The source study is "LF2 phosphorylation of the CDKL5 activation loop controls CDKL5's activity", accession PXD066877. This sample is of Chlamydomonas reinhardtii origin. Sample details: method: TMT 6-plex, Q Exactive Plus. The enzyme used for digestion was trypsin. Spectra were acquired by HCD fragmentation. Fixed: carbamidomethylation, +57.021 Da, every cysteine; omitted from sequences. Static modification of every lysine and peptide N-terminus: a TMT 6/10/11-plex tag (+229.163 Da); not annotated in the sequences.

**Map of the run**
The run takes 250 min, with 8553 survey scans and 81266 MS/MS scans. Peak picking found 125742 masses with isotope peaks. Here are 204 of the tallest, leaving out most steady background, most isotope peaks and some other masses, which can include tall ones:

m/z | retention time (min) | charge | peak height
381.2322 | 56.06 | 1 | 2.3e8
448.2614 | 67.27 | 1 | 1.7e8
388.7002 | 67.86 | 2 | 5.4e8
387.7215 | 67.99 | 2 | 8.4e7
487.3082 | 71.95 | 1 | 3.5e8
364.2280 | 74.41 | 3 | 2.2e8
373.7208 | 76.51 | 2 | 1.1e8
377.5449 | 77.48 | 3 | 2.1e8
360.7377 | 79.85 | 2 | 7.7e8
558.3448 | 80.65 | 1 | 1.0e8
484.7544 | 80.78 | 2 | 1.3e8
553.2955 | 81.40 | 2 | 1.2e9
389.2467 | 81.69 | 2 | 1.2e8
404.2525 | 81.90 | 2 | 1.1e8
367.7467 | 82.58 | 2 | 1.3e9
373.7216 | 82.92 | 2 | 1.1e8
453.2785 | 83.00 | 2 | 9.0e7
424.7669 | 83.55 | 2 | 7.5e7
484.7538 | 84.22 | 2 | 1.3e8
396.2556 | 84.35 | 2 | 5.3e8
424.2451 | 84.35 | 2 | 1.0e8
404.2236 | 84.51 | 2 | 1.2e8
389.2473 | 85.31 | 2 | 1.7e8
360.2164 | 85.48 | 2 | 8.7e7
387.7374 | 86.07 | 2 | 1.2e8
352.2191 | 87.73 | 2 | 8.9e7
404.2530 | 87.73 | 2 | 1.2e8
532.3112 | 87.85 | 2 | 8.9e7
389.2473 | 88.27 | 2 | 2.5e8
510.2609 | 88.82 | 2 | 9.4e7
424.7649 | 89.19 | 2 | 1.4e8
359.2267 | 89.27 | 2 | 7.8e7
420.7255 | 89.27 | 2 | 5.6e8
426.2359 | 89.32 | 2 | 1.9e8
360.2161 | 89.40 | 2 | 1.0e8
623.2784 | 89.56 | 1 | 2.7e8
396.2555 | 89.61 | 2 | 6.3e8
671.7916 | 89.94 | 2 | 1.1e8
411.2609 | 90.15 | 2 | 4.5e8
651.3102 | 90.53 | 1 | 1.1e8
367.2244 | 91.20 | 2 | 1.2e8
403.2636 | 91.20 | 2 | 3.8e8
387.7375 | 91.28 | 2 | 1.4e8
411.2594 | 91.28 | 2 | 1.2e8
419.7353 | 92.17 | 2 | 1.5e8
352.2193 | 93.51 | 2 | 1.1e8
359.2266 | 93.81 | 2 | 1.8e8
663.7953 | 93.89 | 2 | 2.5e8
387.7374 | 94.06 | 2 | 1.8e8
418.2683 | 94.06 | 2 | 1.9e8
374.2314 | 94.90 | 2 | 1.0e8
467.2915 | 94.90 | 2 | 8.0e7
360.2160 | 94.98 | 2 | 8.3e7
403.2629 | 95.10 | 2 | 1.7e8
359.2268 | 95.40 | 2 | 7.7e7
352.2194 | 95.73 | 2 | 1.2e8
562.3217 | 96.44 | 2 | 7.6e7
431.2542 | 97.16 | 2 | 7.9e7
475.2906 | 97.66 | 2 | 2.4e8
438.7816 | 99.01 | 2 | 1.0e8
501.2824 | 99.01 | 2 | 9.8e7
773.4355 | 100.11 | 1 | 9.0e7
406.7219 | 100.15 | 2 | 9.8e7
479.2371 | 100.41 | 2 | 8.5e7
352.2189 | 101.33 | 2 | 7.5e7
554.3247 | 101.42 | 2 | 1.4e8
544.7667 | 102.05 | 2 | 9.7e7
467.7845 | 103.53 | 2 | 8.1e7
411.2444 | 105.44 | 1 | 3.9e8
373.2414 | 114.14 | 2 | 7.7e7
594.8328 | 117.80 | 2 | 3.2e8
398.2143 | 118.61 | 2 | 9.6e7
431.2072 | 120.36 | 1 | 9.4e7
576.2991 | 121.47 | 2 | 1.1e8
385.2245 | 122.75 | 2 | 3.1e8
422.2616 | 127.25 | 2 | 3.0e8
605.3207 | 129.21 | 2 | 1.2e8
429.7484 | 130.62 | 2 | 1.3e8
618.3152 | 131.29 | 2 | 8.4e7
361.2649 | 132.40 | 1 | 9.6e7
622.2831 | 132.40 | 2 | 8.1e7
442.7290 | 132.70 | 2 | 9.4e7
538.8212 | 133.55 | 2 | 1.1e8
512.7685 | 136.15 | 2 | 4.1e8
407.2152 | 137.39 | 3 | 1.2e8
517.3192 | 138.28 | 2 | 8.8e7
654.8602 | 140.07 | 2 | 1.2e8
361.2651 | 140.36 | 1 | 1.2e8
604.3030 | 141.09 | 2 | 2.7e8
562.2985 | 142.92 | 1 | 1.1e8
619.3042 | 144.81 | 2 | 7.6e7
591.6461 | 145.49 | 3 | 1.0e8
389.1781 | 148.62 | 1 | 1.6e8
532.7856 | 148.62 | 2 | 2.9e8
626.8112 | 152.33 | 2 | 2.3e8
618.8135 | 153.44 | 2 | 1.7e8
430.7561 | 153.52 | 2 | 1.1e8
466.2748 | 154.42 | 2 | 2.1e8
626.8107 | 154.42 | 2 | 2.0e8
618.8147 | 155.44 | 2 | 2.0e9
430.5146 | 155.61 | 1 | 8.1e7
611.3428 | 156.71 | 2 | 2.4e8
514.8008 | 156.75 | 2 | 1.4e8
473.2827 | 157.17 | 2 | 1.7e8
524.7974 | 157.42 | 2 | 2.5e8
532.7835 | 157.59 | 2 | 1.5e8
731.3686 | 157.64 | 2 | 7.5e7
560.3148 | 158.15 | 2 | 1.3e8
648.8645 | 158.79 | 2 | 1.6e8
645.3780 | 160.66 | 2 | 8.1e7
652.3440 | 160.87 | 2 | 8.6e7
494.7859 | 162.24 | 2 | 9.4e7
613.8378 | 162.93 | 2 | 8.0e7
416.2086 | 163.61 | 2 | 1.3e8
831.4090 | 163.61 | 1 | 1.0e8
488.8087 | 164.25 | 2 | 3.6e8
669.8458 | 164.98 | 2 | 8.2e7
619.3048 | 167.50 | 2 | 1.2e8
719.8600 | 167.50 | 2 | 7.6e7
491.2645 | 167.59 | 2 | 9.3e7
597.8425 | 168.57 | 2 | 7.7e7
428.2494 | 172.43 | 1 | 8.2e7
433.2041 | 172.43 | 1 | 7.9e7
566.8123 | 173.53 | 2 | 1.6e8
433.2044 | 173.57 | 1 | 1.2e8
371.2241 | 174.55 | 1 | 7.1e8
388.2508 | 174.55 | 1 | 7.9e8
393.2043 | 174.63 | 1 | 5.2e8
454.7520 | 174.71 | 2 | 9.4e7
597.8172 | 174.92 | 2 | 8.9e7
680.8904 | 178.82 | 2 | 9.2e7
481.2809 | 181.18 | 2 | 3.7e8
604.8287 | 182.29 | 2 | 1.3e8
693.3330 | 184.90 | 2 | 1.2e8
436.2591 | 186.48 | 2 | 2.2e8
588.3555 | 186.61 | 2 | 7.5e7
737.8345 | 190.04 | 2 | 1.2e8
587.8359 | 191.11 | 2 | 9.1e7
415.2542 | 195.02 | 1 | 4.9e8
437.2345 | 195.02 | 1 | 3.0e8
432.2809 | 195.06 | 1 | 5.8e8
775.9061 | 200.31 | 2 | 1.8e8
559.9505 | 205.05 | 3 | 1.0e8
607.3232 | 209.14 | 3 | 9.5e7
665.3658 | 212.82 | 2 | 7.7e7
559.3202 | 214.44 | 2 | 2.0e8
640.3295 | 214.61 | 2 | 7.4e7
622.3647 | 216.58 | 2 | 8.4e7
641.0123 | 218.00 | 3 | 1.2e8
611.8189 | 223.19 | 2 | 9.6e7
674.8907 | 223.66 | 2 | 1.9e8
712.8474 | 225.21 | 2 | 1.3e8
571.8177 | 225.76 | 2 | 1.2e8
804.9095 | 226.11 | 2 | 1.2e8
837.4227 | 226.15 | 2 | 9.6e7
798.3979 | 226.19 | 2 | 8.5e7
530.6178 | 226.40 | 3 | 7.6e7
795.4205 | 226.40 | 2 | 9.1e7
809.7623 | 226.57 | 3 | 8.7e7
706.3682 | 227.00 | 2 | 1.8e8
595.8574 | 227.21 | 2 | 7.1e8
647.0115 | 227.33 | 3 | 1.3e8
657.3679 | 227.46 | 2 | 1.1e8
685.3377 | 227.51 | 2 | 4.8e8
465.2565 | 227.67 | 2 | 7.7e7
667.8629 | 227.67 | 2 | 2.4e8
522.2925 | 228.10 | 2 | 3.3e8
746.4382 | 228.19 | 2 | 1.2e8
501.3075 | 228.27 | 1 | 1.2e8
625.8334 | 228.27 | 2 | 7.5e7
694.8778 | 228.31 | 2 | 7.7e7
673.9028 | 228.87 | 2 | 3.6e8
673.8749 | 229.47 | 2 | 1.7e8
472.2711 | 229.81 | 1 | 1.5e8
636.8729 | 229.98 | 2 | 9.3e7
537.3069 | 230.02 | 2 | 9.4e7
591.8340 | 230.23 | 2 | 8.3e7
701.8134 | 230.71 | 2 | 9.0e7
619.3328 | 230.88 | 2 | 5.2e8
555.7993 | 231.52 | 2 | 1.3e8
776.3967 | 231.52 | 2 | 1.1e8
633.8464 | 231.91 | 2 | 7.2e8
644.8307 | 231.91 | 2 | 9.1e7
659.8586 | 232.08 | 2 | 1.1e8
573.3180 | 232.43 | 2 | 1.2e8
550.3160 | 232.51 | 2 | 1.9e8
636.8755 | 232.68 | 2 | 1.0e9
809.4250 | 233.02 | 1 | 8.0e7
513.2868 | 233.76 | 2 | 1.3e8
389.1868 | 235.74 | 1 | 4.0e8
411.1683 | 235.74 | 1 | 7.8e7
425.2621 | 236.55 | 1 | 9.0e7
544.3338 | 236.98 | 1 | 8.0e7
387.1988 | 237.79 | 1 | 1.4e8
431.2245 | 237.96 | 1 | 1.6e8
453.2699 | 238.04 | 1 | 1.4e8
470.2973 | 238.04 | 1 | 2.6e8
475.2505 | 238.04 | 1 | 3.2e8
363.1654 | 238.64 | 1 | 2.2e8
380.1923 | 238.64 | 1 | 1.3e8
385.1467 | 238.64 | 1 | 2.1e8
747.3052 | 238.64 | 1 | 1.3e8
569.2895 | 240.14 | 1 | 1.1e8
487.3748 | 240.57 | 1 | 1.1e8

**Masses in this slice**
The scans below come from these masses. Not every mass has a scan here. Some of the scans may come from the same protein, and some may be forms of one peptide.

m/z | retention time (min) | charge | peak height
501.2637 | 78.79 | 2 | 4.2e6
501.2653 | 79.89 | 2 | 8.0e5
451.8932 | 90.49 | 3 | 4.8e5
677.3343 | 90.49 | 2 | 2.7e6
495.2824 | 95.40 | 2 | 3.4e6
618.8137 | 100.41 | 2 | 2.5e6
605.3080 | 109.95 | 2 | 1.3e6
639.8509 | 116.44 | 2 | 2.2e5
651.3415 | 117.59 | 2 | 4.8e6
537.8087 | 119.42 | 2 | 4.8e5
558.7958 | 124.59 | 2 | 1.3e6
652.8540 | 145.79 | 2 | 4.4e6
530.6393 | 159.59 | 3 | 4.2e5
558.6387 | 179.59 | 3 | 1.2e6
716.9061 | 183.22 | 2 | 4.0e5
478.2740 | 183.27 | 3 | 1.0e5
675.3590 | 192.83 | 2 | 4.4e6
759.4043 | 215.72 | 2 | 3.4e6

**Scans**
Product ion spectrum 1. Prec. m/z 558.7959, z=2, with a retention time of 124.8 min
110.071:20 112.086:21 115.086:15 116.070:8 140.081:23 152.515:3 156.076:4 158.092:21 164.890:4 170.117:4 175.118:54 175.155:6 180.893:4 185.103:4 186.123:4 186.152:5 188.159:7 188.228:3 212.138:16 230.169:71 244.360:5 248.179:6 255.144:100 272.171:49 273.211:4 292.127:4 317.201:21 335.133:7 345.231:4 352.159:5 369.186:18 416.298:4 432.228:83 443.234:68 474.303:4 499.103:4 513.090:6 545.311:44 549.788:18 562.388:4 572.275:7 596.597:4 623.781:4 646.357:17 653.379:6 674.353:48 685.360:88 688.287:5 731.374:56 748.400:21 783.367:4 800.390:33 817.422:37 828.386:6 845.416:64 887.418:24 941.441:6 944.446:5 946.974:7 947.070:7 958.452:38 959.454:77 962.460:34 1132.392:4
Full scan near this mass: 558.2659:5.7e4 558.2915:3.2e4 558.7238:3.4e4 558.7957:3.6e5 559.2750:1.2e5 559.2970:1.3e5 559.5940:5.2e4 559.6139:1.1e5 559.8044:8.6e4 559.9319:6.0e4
Assignment: SDLEGNPR
Estimated probability: 0.99
Source protein: EF-hand domain-containing protein (CHLRE_09g399215v5, A0A2K3DEV8)
Explained peaks: y2-NH3+ at 255.144, y6+ at 685.360, b2+ at 432.228, intact tag at 230.169, y4+ at 443.234, b6+ at 845.416, b5+ at 731.374, y1+ at 175.118, y2+ at 272.171, b4+ at 674.353, b3+ at 545.311, a6+ at 817.422, y7+ at 800.390, b1+ at 317.201, imm. R-NH3 at 112.086, y1-NH3+ at 158.092, y3-NH3+ at 369.186, p-H2O++ at 549.788, a4+ at 646.357, y5+ at 572.275, b6-NH3+ at 828.386, y7-NH3+ at 783.367

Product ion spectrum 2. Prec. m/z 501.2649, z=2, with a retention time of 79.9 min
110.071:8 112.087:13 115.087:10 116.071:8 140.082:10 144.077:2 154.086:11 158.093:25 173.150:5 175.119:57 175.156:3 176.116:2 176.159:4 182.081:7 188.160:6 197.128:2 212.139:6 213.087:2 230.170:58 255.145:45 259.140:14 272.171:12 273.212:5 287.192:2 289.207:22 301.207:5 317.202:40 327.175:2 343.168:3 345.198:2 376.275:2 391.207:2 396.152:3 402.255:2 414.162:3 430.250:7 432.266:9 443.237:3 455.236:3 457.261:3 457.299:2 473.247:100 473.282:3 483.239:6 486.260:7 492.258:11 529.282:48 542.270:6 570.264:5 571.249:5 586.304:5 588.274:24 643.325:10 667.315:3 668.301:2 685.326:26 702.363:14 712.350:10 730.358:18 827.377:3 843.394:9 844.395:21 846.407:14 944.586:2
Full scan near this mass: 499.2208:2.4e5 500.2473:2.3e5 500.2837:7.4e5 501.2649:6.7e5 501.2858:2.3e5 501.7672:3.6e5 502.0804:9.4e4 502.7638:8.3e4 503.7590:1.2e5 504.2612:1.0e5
Assignment: SPDGGSPR
Estimated probability: 0.99
Source protein: EF-hand domain-containing protein (CHLRE_07g313850v5, A0A2K3DIJ7)
Explained peaks: y5+ at 473.247, intact tag at 230.170, y1+ at 175.119, b3+ at 529.282, y2-NH3+ at 255.145, b1+ at 317.202, y7+ at 685.326, y1-NH3+ at 158.093, y6+ at 588.274, a1+ at 289.207, b6+ at 730.358, a6+ at 702.363, imm. R-NH3 at 112.087, y2+ at 272.171, p-H2O++ at 492.258, b5+ at 643.325, b6-H2O+ at 712.350, b4+ at 586.304, y6-NH3+ at 571.249, y6-H2O+ at 570.264, y5-H2O+ at 455.236, y7++ at 343.168, int. PDGGS at 414.162, y7-H2O+ at 667.315, y7-NH3+ at 668.301, int. PD at 213.087

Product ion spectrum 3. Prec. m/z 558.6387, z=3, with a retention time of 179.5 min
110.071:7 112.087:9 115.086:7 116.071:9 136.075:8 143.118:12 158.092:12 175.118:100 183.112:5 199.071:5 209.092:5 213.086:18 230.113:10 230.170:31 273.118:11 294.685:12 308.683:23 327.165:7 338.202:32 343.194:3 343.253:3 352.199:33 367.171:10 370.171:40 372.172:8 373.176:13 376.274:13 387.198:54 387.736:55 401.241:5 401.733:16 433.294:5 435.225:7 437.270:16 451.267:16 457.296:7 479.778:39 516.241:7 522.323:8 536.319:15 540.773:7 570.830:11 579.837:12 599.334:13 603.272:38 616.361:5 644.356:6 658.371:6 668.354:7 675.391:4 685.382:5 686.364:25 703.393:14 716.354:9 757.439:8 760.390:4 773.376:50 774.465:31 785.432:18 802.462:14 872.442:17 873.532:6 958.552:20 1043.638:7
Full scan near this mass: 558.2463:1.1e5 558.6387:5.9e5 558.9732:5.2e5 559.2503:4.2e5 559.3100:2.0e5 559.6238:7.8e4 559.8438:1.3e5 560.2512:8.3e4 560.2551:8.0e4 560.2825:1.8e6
Assignment: RTESVVGLSEPDR
Estimated probability: 0.99
Source protein: EF-hand domain-containing protein (CHLRE_09g399215v5, A0A2K3DEV8)
Explained peaks: y1+ at 175.118, y3+ at 387.198, y7+ at 773.376, y3-NH3+ at 370.171, b7++ at 479.778, y5+ at 603.272, b4++ at 352.199, intact tag at 230.170, a5+ at 774.465, b4-NH3+ at 686.364, b3++ at 308.683, b7+ at 958.552, b5-NH3+ at 785.432, int. PD at 213.086, y8+ at 872.442, b6++ at 451.267, b5++ at 401.733, b8++ at 536.319, b4+ at 703.393, b5+ at 802.462, b3-NH3+ at 599.334, b9++ at 579.837, y1-NH3+ at 158.092, b9-H2O++ at 570.830, y2-NH3+ at 273.118, y6+ at 716.354, imm. R-NH3 at 112.087, y4+ at 516.241, b10++ at 644.356, b3+ at 616.361, b4-H2O+ at 685.382, a4+ at 675.391, b4-H2O++ at 343.194

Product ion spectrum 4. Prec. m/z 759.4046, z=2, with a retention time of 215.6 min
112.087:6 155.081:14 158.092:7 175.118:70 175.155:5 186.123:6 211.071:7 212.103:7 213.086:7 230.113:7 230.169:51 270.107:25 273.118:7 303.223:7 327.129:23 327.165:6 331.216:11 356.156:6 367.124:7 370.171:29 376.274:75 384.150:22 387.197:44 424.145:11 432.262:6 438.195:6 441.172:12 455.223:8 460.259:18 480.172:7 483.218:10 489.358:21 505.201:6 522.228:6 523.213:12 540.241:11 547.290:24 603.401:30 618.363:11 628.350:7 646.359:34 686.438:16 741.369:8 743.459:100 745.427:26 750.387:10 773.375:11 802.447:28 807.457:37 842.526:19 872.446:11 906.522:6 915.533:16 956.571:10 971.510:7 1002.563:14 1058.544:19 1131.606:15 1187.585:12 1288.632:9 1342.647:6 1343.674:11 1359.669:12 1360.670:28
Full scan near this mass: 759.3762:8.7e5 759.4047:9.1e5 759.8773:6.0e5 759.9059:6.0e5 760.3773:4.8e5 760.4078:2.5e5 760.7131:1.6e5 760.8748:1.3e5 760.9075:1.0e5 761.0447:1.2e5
Relative to scan 3, the neutral mass is about 156.10 Da lighter. The peaks in common include that scan's y1+, y3+, y7+ and y8+. Shifted by that mass: that scan's b3+ to 460.259 (b2+ here), b4+ to 547.290 (b3+ here), b5+ to 646.359 (b4+ here), b7+ to 802.447 (b6+ here).
Assignment: TESVVGLSEPDR
Estimated probability: 0.99
Source protein: EF-hand domain-containing protein (CHLRE_09g399215v5, A0A2K3DEV8)
Explained peaks: y1+ at 175.118, intact tag at 230.169, y3+ at 387.197, b4+ at 646.359, y3-NH3+ at 370.171, b6+ at 802.447, b5+ at 745.427, b3+ at 547.290, y10+ at 1058.544, b2+ at 460.259, b7+ at 915.533, b9+ at 1131.606, b8+ at 1002.563, y11+ at 1187.585, y7+ at 773.375, y8+ at 872.446, b1+ at 331.216, a4+ at 618.363, b11+ at 1343.674, y9+ at 971.510, y2-NH3+ at 273.118, a1+ at 303.223, y1-NH3+ at 158.092, b4-H2O+ at 628.350, imm. R-NH3 at 112.087, a2+ at 432.262

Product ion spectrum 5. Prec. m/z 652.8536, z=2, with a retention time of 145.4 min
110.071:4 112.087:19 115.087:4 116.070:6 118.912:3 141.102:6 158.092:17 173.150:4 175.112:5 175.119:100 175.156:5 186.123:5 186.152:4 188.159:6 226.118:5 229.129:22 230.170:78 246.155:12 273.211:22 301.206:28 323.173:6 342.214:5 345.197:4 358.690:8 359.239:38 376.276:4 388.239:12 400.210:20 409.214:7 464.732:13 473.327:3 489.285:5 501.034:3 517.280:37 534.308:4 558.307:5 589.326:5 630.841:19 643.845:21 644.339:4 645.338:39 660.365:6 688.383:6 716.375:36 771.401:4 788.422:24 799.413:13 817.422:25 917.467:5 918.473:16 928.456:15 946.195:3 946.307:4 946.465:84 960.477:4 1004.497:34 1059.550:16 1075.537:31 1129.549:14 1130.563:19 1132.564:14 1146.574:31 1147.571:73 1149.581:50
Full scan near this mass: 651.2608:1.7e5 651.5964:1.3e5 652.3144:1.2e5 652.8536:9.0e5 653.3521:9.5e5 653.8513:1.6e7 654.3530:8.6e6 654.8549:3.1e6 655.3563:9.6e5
Assignment: ASEQATEIAR
Estimated probability: 0.99
Source protein: EF-hand domain-containing protein (CHLRE_09g399215v5, A0A2K3DEV8)
Explained peaks: y1+ at 175.119, b7+ at 946.465, intact tag at 230.170, b4+ at 645.338, y3+ at 359.239, b3+ at 517.280, b5+ at 716.375, y9+ at 1004.497, b1+ at 301.206, b6+ at 817.422, y7+ at 788.422, y2-NH3+ at 229.129, a1+ at 273.211, p-H2O++ at 643.845, imm. R-NH3 at 112.087, y1-NH3+ at 158.092, a7+ at 918.473, b8+ at 1059.550, b7-H2O+ at 928.456, b6-H2O+ at 799.413, b2+ at 388.239, y2+ at 246.155, y6+ at 660.365, a5+ at 688.383, a3+ at 489.285, y5+ at 589.326, y8+ at 917.467, y3-NH3+ at 342.214, p-NH3++ at 644.339, y7-NH3+ at 771.401

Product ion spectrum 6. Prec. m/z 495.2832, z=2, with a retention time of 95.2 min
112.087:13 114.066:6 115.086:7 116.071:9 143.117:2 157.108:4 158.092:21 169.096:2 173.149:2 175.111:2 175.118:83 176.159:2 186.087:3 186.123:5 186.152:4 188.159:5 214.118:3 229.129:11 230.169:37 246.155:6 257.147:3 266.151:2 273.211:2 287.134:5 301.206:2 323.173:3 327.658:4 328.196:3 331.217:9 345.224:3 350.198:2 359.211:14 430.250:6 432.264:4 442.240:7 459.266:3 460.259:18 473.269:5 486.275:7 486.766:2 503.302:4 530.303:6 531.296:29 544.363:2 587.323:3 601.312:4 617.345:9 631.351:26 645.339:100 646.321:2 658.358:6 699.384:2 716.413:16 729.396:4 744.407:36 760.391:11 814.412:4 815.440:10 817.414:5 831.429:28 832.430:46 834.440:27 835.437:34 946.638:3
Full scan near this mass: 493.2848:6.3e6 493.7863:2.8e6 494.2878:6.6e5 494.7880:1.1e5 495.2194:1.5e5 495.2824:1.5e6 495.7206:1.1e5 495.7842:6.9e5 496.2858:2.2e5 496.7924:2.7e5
Assignment: ETANVAR
Estimated probability: 0.99
Source protein: Uncharacterized protein (CHLRE_01g001100v5, A0A2K3E4N7)
Explained peaks: b4+ at 645.339, y1+ at 175.118, intact tag at 230.169, b5+ at 744.407, b3+ at 531.296, y6+ at 631.351, y1-NH3+ at 158.092, b2+ at 460.259, a5+ at 716.413, b1+ at 359.211, imm. R-NH3 at 112.087, y2-NH3+ at 229.129, b6+ at 815.440, a4+ at 617.345, a1+ at 331.217, y4-NH3+ at 442.240, p-H2O++ at 486.275, y2+ at 246.155, y5+ at 530.303, int. NV-CO at 186.123, int. TAN at 287.134, y1-H2O+ at 157.108, a2+ at 432.264, a3+ at 503.302, y3-NH3+ at 328.196, y3+ at 345.224, int. NV at 214.118, y4+ at 459.266, int. AN at 186.087, p-NH3++ at 486.766

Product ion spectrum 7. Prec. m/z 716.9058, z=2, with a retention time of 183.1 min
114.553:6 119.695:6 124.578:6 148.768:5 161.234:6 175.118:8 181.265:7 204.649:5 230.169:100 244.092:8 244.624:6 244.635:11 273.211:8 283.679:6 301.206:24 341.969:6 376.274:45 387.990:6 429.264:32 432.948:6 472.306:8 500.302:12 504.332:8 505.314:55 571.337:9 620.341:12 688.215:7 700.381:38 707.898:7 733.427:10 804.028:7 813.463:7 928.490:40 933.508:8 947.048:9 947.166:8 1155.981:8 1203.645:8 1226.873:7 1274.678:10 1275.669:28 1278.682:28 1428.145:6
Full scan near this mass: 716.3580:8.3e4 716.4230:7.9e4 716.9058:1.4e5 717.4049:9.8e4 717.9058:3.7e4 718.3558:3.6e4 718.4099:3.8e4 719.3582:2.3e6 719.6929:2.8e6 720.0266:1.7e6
Assignment: AQAAEIDEK
Estimated probability: 0.99
Source protein: Uncharacterized protein (CHLRE_01g001100v5, A0A2K3E4N7)
Explained peaks: intact tag at 230.169, y2+ at 505.314, y1+ at 376.274, b7+ at 928.490, b5+ at 700.381, b2+ at 429.264, b1+ at 301.206, b3+ at 500.302, y3+ at 620.341, y4+ at 733.427, b4+ at 571.337, y6+ at 933.508, a3+ at 472.306, a1+ at 273.211, p-H2O++ at 707.898, b6+ at 813.463

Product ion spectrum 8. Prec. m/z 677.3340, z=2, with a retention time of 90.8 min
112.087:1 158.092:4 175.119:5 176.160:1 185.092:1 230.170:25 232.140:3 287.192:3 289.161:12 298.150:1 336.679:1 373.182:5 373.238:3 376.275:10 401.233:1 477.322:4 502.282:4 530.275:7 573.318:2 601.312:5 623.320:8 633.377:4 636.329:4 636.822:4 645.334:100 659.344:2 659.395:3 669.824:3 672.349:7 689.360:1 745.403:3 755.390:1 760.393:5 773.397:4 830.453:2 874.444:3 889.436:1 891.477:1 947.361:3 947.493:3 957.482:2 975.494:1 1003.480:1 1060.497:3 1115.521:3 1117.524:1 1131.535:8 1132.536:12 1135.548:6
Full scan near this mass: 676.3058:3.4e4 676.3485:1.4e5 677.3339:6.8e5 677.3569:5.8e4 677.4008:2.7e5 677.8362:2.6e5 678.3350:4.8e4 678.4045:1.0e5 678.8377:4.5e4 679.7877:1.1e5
Assignment: GNEAATTTM[Oxidation]GR
Estimated probability: 0.99
Source protein: EF-hand domain-containing protein (CHLRE_09g399215v5, A0A2K3DEV8)
Explained peaks: p-CH4SO++ at 645.334, intact tag at 230.170, b3+ at 530.275, b5+ at 672.349, y1+ at 175.119, y8-CH4SO+ at 760.393, b4+ at 601.312, b6+ at 773.397, y1-NH3+ at 158.092, a3+ at 502.282, a8+ at 947.493, b7+ at 874.444, b1+ at 287.192, y2+ at 232.140, a6+ at 745.403, a2+ at 373.238, b8-H2O+ at 957.482, a4+ at 573.318, y7-CH4SO+ at 689.360, b6-H2O+ at 755.390, y10-CH4SO+ at 1003.480, b2+ at 401.233, y9-CH4SO+ at 889.436, imm. R-NH3 at 112.087, b8+ at 975.494

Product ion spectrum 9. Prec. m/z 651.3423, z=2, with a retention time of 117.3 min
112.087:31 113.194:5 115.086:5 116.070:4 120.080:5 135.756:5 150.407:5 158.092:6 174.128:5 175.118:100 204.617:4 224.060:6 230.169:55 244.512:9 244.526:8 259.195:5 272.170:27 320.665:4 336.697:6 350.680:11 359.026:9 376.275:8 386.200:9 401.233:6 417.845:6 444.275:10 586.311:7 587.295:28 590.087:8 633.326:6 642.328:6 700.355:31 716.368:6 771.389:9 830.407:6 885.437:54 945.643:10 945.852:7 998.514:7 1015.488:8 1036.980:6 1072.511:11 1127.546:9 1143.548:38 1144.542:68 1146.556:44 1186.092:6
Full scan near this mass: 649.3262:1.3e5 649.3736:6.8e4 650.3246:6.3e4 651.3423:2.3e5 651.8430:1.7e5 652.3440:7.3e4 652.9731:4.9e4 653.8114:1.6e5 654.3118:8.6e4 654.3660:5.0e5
Assignment: GGGAGGGGAGGLER
Estimated probability: 0.95
Source protein: EF-hand domain-containing protein (CHLRE_07g313850v5, A0A2K3DIJ7)
Explained peaks: y1+ at 175.118, intact tag at 230.169, b11+ at 885.437, b8+ at 700.355, imm. R-NH3 at 112.087, b13+ at 1127.546, b9+ at 771.389, y13+ at 1015.488, b12+ at 998.514, b6+ at 586.311, p-H2O++ at 642.328, y1-NH3+ at 158.092, y10+ at 830.407, y8+ at 716.368, b3+ at 401.233, a1+ at 259.195

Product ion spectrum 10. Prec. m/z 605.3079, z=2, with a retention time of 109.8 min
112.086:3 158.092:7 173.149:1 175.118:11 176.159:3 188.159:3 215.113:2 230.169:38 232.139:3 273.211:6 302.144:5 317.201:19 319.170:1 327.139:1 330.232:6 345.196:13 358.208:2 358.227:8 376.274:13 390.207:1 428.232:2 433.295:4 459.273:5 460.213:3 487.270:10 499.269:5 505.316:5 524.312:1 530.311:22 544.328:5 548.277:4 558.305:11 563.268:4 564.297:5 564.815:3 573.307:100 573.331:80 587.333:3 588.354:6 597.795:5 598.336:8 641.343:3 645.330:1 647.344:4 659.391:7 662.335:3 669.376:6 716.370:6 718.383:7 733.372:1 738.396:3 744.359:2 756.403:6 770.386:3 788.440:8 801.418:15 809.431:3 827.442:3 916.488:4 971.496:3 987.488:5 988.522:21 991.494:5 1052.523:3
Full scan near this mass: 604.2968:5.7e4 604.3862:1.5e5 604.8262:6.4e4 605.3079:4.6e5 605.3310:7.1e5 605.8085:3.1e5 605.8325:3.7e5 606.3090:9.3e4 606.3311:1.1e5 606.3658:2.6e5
Assignment: DM[Oxidation]AVASASGR
Estimated probability: 0.99
Source protein: EF-hand domain-containing protein (CHLRE_09g399215v5, A0A2K3DEV8)
Explained peaks: p-CH4SO++ at 573.307, intact tag at 230.169, a1+ at 317.201, y9-CH4SO+ at 801.418, b1+ at 345.196, y1+ at 175.118, b4-CH4SO+ at 598.336, y1-NH3+ at 158.092, y8+ at 718.383, b6-CH4SO+ at 756.403, b5-CH4SO+ at 669.376, y3-NH3+ at 302.144, b3-CH4SO+ at 499.269, y6+ at 548.277, y7+ at 647.344, b3+ at 563.268, imm. R-NH3 at 112.086, b9-CH4SO+ at 971.496, y2+ at 232.139, b7-CH4SO+ at 827.442, b4+ at 662.335, y5-NH3+ at 460.213, b2-CH4SO+ at 428.232, y2-NH3+ at 215.113, b5+ at 733.372, y4+ at 390.207, y3+ at 319.170

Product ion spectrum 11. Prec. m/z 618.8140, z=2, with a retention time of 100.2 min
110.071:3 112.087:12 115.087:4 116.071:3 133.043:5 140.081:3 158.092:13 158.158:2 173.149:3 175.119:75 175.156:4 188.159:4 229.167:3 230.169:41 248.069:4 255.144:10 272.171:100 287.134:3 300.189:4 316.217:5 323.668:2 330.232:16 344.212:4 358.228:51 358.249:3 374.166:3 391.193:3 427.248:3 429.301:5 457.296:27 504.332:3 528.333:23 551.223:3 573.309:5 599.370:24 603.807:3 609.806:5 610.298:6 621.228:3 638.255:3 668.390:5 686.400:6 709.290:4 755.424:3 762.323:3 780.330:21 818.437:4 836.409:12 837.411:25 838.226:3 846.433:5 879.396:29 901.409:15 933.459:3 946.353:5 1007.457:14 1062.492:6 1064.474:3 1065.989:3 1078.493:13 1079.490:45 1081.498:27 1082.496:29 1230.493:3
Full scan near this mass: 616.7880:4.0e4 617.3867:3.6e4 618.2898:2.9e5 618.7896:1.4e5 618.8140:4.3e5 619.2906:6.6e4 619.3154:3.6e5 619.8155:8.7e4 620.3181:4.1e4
Assignment: QVAASCSER
Estimated probability: 0.99
Source protein: EF-hand domain-containing protein (CHLRE_09g399215v5, A0A2K3DEV8)
Explained peaks: y1+ at 175.119, b1+ at 358.228, intact tag at 230.169, y8+ at 879.396, b2+ at 457.296, b4+ at 599.370, b3+ at 528.333, y7+ at 780.330, a1+ at 330.232, y1-NH3+ at 158.092, imm. R-NH3 at 112.087, p-NH3++ at 610.298, b5+ at 686.400, b5-H2O+ at 668.390, imm. C(cam) at 133.043, b6+ at 846.433, p-H2O++ at 609.806, a2+ at 429.301, a6+ at 818.437, y6+ at 709.290, int. SC at 248.069, y5+ at 638.255, y3+ at 391.193, y5-NH3+ at 621.228, y4+ at 551.223, b7+ at 933.459, y2-NH3+ at 287.134, y3-NH3+ at 374.166, y7-H2O+ at 762.323

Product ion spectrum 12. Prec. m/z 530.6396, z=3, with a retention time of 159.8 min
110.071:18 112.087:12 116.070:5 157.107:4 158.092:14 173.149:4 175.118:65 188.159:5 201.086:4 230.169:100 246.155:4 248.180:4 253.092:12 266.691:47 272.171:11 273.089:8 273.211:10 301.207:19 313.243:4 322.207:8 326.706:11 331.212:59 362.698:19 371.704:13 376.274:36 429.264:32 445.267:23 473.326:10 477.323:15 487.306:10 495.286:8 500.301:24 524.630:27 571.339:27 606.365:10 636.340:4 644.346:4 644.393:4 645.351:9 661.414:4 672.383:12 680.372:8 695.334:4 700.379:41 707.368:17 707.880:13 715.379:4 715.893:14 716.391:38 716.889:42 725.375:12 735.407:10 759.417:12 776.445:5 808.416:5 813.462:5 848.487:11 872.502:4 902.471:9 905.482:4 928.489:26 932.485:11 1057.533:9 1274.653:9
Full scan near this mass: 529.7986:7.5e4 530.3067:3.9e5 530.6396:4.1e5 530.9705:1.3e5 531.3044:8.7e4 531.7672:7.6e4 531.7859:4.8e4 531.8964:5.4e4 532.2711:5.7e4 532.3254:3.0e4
Assignment: AQAAEIDEKR with an M+1 precursor
Estimated probability: 0.99
Source protein: Uncharacterized protein (CHLRE_01g001100v5, A0A2K3E4N7)
Explained peaks: intact tag at 230.169, y1+ at 175.118, y3++ at 331.212, y2++ at 266.691, b5+ at 700.379, b2+ at 429.264, b4+ at 571.339, p-NH3+++ at 524.630, b7+ at 928.489, b3+ at 500.301, y5++ at 445.267, b1+ at 301.207, y1-NH3+ at 158.092, y4-NH3+ at 759.417, a5+ at 672.383, imm. R-NH3 at 112.087, a1+ at 273.211, int. EK at 487.306, b8+ at 1057.533, y3-H2O++ at 322.207, y4+ at 776.445, b6+ at 813.462, y9-NH3++ at 636.340, y1-H2O+ at 157.107, int. AE at 201.086, y3+ at 661.414, y5-NH3+ at 872.502, y3-NH3+ at 644.393

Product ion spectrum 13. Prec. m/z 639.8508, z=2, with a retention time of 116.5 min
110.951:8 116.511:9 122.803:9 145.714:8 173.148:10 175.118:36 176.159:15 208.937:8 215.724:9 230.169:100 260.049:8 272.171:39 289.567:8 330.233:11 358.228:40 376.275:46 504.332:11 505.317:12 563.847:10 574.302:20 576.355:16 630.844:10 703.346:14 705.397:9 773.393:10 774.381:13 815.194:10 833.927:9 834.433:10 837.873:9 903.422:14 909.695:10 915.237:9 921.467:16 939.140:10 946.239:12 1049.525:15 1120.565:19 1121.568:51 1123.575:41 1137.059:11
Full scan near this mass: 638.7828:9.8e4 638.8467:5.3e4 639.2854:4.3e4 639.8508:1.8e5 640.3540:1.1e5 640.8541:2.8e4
Assignment: QSEEAEK
Estimated probability: 0.99
Source protein: Uncharacterized protein (CHLRE_01g001100v5, A0A2K3E4N7)
Explained peaks: intact tag at 230.169, y1+ at 376.275, b1+ at 358.228, b3+ at 574.302, y6+ at 921.467, y3+ at 576.355, b6+ at 903.422, b4+ at 703.346, b5+ at 774.381, y2+ at 505.317, a1+ at 330.233, y5+ at 834.433, p-H2O++ at 630.844, y4+ at 705.397

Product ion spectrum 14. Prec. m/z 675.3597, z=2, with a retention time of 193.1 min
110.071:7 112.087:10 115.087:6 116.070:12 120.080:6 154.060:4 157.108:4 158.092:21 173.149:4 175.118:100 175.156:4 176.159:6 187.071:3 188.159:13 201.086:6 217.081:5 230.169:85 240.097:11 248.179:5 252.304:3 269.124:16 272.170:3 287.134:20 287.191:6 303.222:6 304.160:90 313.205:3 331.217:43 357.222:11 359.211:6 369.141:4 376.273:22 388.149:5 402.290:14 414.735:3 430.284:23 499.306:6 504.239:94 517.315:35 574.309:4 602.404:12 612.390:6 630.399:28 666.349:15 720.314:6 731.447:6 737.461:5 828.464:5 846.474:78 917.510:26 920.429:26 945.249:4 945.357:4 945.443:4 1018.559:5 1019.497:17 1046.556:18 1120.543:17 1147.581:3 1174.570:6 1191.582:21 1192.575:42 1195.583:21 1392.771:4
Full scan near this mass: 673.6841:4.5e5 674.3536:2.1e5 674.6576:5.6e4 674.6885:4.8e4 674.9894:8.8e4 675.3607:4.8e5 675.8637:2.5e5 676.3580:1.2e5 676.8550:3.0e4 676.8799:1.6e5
Assignment: TVSITDAEER
Estimated probability: 0.99
Source protein: EF-hand domain-containing protein (CHLRE_07g313850v5, A0A2K3DIJ7)
Explained peaks: y1+ at 175.118, y4+ at 504.239, y2+ at 304.160, intact tag at 230.169, b6+ at 846.474, b1+ at 331.217, b3+ at 517.315, b4+ at 630.399, b7+ at 917.510, y8+ at 920.429, b2+ at 430.284, y1-NH3+ at 158.092, y2-NH3+ at 287.134, b8+ at 1046.556, y9+ at 1019.497, p-H2O++ at 666.349, a2+ at 402.290, a4+ at 602.404, imm. R-NH3 at 112.087, b3-H2O+ at 499.306, b4-H2O+ at 612.390, b5+ at 731.447, int. AE at 201.086, a1+ at 303.222, y6+ at 720.314, a8+ at 1018.559, b6-H2O+ at 828.464, int. TD at 217.081, y1-H2O+ at 157.108, int. DA at 187.071

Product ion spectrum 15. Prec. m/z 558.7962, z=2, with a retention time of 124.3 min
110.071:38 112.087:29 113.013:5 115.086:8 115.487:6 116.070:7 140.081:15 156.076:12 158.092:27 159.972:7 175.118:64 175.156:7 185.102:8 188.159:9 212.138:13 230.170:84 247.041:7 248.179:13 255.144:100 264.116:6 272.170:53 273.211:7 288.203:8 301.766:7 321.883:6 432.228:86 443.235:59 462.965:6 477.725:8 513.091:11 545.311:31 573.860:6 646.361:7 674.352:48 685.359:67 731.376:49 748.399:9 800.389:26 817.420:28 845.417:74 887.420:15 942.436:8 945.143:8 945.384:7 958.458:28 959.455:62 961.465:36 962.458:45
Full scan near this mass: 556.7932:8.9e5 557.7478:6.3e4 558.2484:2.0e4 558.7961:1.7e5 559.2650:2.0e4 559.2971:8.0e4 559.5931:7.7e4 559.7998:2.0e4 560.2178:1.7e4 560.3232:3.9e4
The same precursor as scan 1. Recurring here: scan 1's b4+, b5+, b6+, y1+, y2+, y4+, y6+ and y7+.
Assignment: SDLEGNPR
Estimated probability: 0.99
Source protein: EF-hand domain-containing protein (CHLRE_09g399215v5, A0A2K3DEV8)
Explained peaks: y2-NH3+ at 255.144, b2+ at 432.228, intact tag at 230.170, b6+ at 845.417, y6+ at 685.359, y1+ at 175.118, y4+ at 443.235, y2+ at 272.170, b5+ at 731.376, b4+ at 674.352, b3+ at 545.311, imm. R-NH3 at 112.087, a6+ at 817.420, y1-NH3+ at 158.092, y7+ at 800.389, a4+ at 646.361

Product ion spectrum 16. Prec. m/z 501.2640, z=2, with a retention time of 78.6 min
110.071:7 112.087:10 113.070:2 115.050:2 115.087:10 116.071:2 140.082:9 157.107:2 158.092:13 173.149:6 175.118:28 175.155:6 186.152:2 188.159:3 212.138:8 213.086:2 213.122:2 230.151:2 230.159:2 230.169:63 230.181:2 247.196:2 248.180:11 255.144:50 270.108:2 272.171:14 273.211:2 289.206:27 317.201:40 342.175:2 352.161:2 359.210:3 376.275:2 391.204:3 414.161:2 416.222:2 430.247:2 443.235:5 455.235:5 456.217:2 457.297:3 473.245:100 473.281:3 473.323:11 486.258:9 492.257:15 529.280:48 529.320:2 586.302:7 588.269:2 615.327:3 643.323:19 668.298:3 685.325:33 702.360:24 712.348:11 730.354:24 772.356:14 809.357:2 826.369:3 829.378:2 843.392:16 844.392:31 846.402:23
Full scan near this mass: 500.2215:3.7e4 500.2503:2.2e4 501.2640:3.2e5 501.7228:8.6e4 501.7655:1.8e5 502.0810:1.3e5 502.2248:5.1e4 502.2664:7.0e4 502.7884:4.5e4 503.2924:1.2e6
Same precursor as scan 2. Shared peaks include scan 2's b4+, b5+, b6+, y1+, y2+, y5+, y6+ and y7+.
Assignment: SPDGGSPR
Estimated probability: 0.99
Source protein: EF-hand domain-containing protein (CHLRE_07g313850v5, A0A2K3DIJ7)
Explained peaks: y5+ at 473.245, intact tag at 230.169, y2-NH3+ at 255.144, b3+ at 529.280, b1+ at 317.201, y7+ at 685.325, y1+ at 175.118, a1+ at 289.206, b6+ at 730.354, a6+ at 702.360, b5+ at 643.323, p-H2O++ at 492.257, y2+ at 272.171, y1-NH3+ at 158.092, b6-H2O+ at 712.348, imm. R-NH3 at 112.087, b4+ at 586.302, y5-H2O+ at 455.235, a5+ at 615.327, y7-NH3+ at 668.298, y3-NH3+ at 342.175, y6+ at 588.269, y5-NH3+ at 456.217, int. PDGGS at 414.161, int. PDG at 270.108, int. PD at 213.086, y1-H2O+ at 157.107, int. GG at 115.050, y4+ at 416.222

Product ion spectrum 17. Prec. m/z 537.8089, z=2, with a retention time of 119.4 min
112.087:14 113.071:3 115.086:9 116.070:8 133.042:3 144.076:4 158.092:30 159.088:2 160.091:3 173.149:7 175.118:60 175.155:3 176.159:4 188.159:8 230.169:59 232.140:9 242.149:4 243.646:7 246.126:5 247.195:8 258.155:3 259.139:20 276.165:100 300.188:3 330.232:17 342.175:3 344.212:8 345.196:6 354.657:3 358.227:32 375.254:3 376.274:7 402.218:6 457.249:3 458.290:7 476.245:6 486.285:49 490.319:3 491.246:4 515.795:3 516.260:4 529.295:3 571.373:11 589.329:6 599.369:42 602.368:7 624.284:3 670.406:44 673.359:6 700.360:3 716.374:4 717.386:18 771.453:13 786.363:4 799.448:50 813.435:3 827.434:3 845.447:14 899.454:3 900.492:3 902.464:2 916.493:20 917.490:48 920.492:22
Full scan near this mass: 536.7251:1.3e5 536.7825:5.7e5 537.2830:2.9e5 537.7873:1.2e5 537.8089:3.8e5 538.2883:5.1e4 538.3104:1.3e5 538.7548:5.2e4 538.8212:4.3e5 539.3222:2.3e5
Assignment: QQLAETR
Estimated probability: 0.99
Source protein: EF-hand domain-containing protein (CHLRE_09g399215v5, A0A2K3DEV8)
Explained peaks: y2+ at 276.165, y1+ at 175.118, intact tag at 230.169, b5+ at 799.448, b2+ at 486.285, b4+ at 670.406, b3+ at 599.369, b1+ at 358.227, y1-NH3+ at 158.092, y2-NH3+ at 259.139, y6+ at 717.386, a1+ at 330.232, imm. R-NH3 at 112.087, a5+ at 771.453, a3+ at 571.373, a2+ at 458.290, y4+ at 476.245, y5+ at 589.329, int. QL at 242.149, b6+ at 900.492, p-NH3++ at 529.295, y6-NH3+ at 700.360, y2-H2O+ at 258.155

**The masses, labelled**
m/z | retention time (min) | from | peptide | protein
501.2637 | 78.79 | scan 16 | SPDGGSPR | EF-hand domain-containing protein (A0A2K3DIJ7)
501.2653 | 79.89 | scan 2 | SPDGGSPR | EF-hand domain-containing protein (A0A2K3DIJ7)
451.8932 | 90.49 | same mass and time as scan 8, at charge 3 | GNEAATTTM[Oxidation]GR | EF-hand domain-containing protein (A0A2K3DEV8)
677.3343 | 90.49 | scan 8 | GNEAATTTM[Oxidation]GR | EF-hand domain-containing protein (A0A2K3DEV8)
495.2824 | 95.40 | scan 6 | ETANVAR | Uncharacterized protein (A0A2K3E4N7)
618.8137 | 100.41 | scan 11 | QVAASCSER | EF-hand domain-containing protein (A0A2K3DEV8)
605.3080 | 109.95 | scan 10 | DM[Oxidation]AVASASGR | EF-hand domain-containing protein (A0A2K3DEV8)
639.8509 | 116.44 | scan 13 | QSEEAEK | Uncharacterized protein (A0A2K3E4N7)
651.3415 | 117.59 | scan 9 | GGGAGGGGAGGLER | EF-hand domain-containing protein (A0A2K3DIJ7)
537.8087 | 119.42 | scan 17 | QQLAETR | EF-hand domain-containing protein (A0A2K3DEV8)
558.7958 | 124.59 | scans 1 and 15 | SDLEGNPR | EF-hand domain-containing protein (A0A2K3DEV8)
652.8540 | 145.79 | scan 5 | ASEQATEIAR | EF-hand domain-containing protein (A0A2K3DEV8)
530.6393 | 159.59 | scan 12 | AQAAEIDEKR with an M+1 precursor | Uncharacterized protein (A0A2K3E4N7)
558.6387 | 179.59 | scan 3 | RTESVVGLSEPDR | EF-hand domain-containing protein (A0A2K3DEV8)
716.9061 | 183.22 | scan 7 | AQAAEIDEK | Uncharacterized protein (A0A2K3E4N7)
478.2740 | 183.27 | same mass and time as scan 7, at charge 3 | AQAAEIDEK | Uncharacterized protein (A0A2K3E4N7)
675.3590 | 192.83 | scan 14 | TVSITDAEER | EF-hand domain-containing protein (A0A2K3DIJ7)
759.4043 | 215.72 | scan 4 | TESVVGLSEPDR | EF-hand domain-containing protein (A0A2K3DEV8)

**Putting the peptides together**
- Scans 1, 3, 4, 5, 8, 10, 11, 15 and 17: 8 peptides of EF-hand domain-containing protein (CHLRE_09g399215v5, A0A2K3DEV8). These scans cover residues 8-17, 166-176, 351-359, 402-411, 428-434, 641-648 and 955-967 of its 1356 residues.
- Scans 2, 9, 14 and 16: 3 peptides of EF-hand domain-containing protein (CHLRE_07g313850v5, A0A2K3DIJ7). These scans cover residues 356-369, 405-414 and 1284-1291 of its 1309 residues.
- Scans 6, 7, 12 and 13: 4 peptides of Uncharacterized protein (CHLRE_01g001100v5, A0A2K3E4N7). These scans cover residues 248-254, 355-364 and 490-496 of its 681 residues.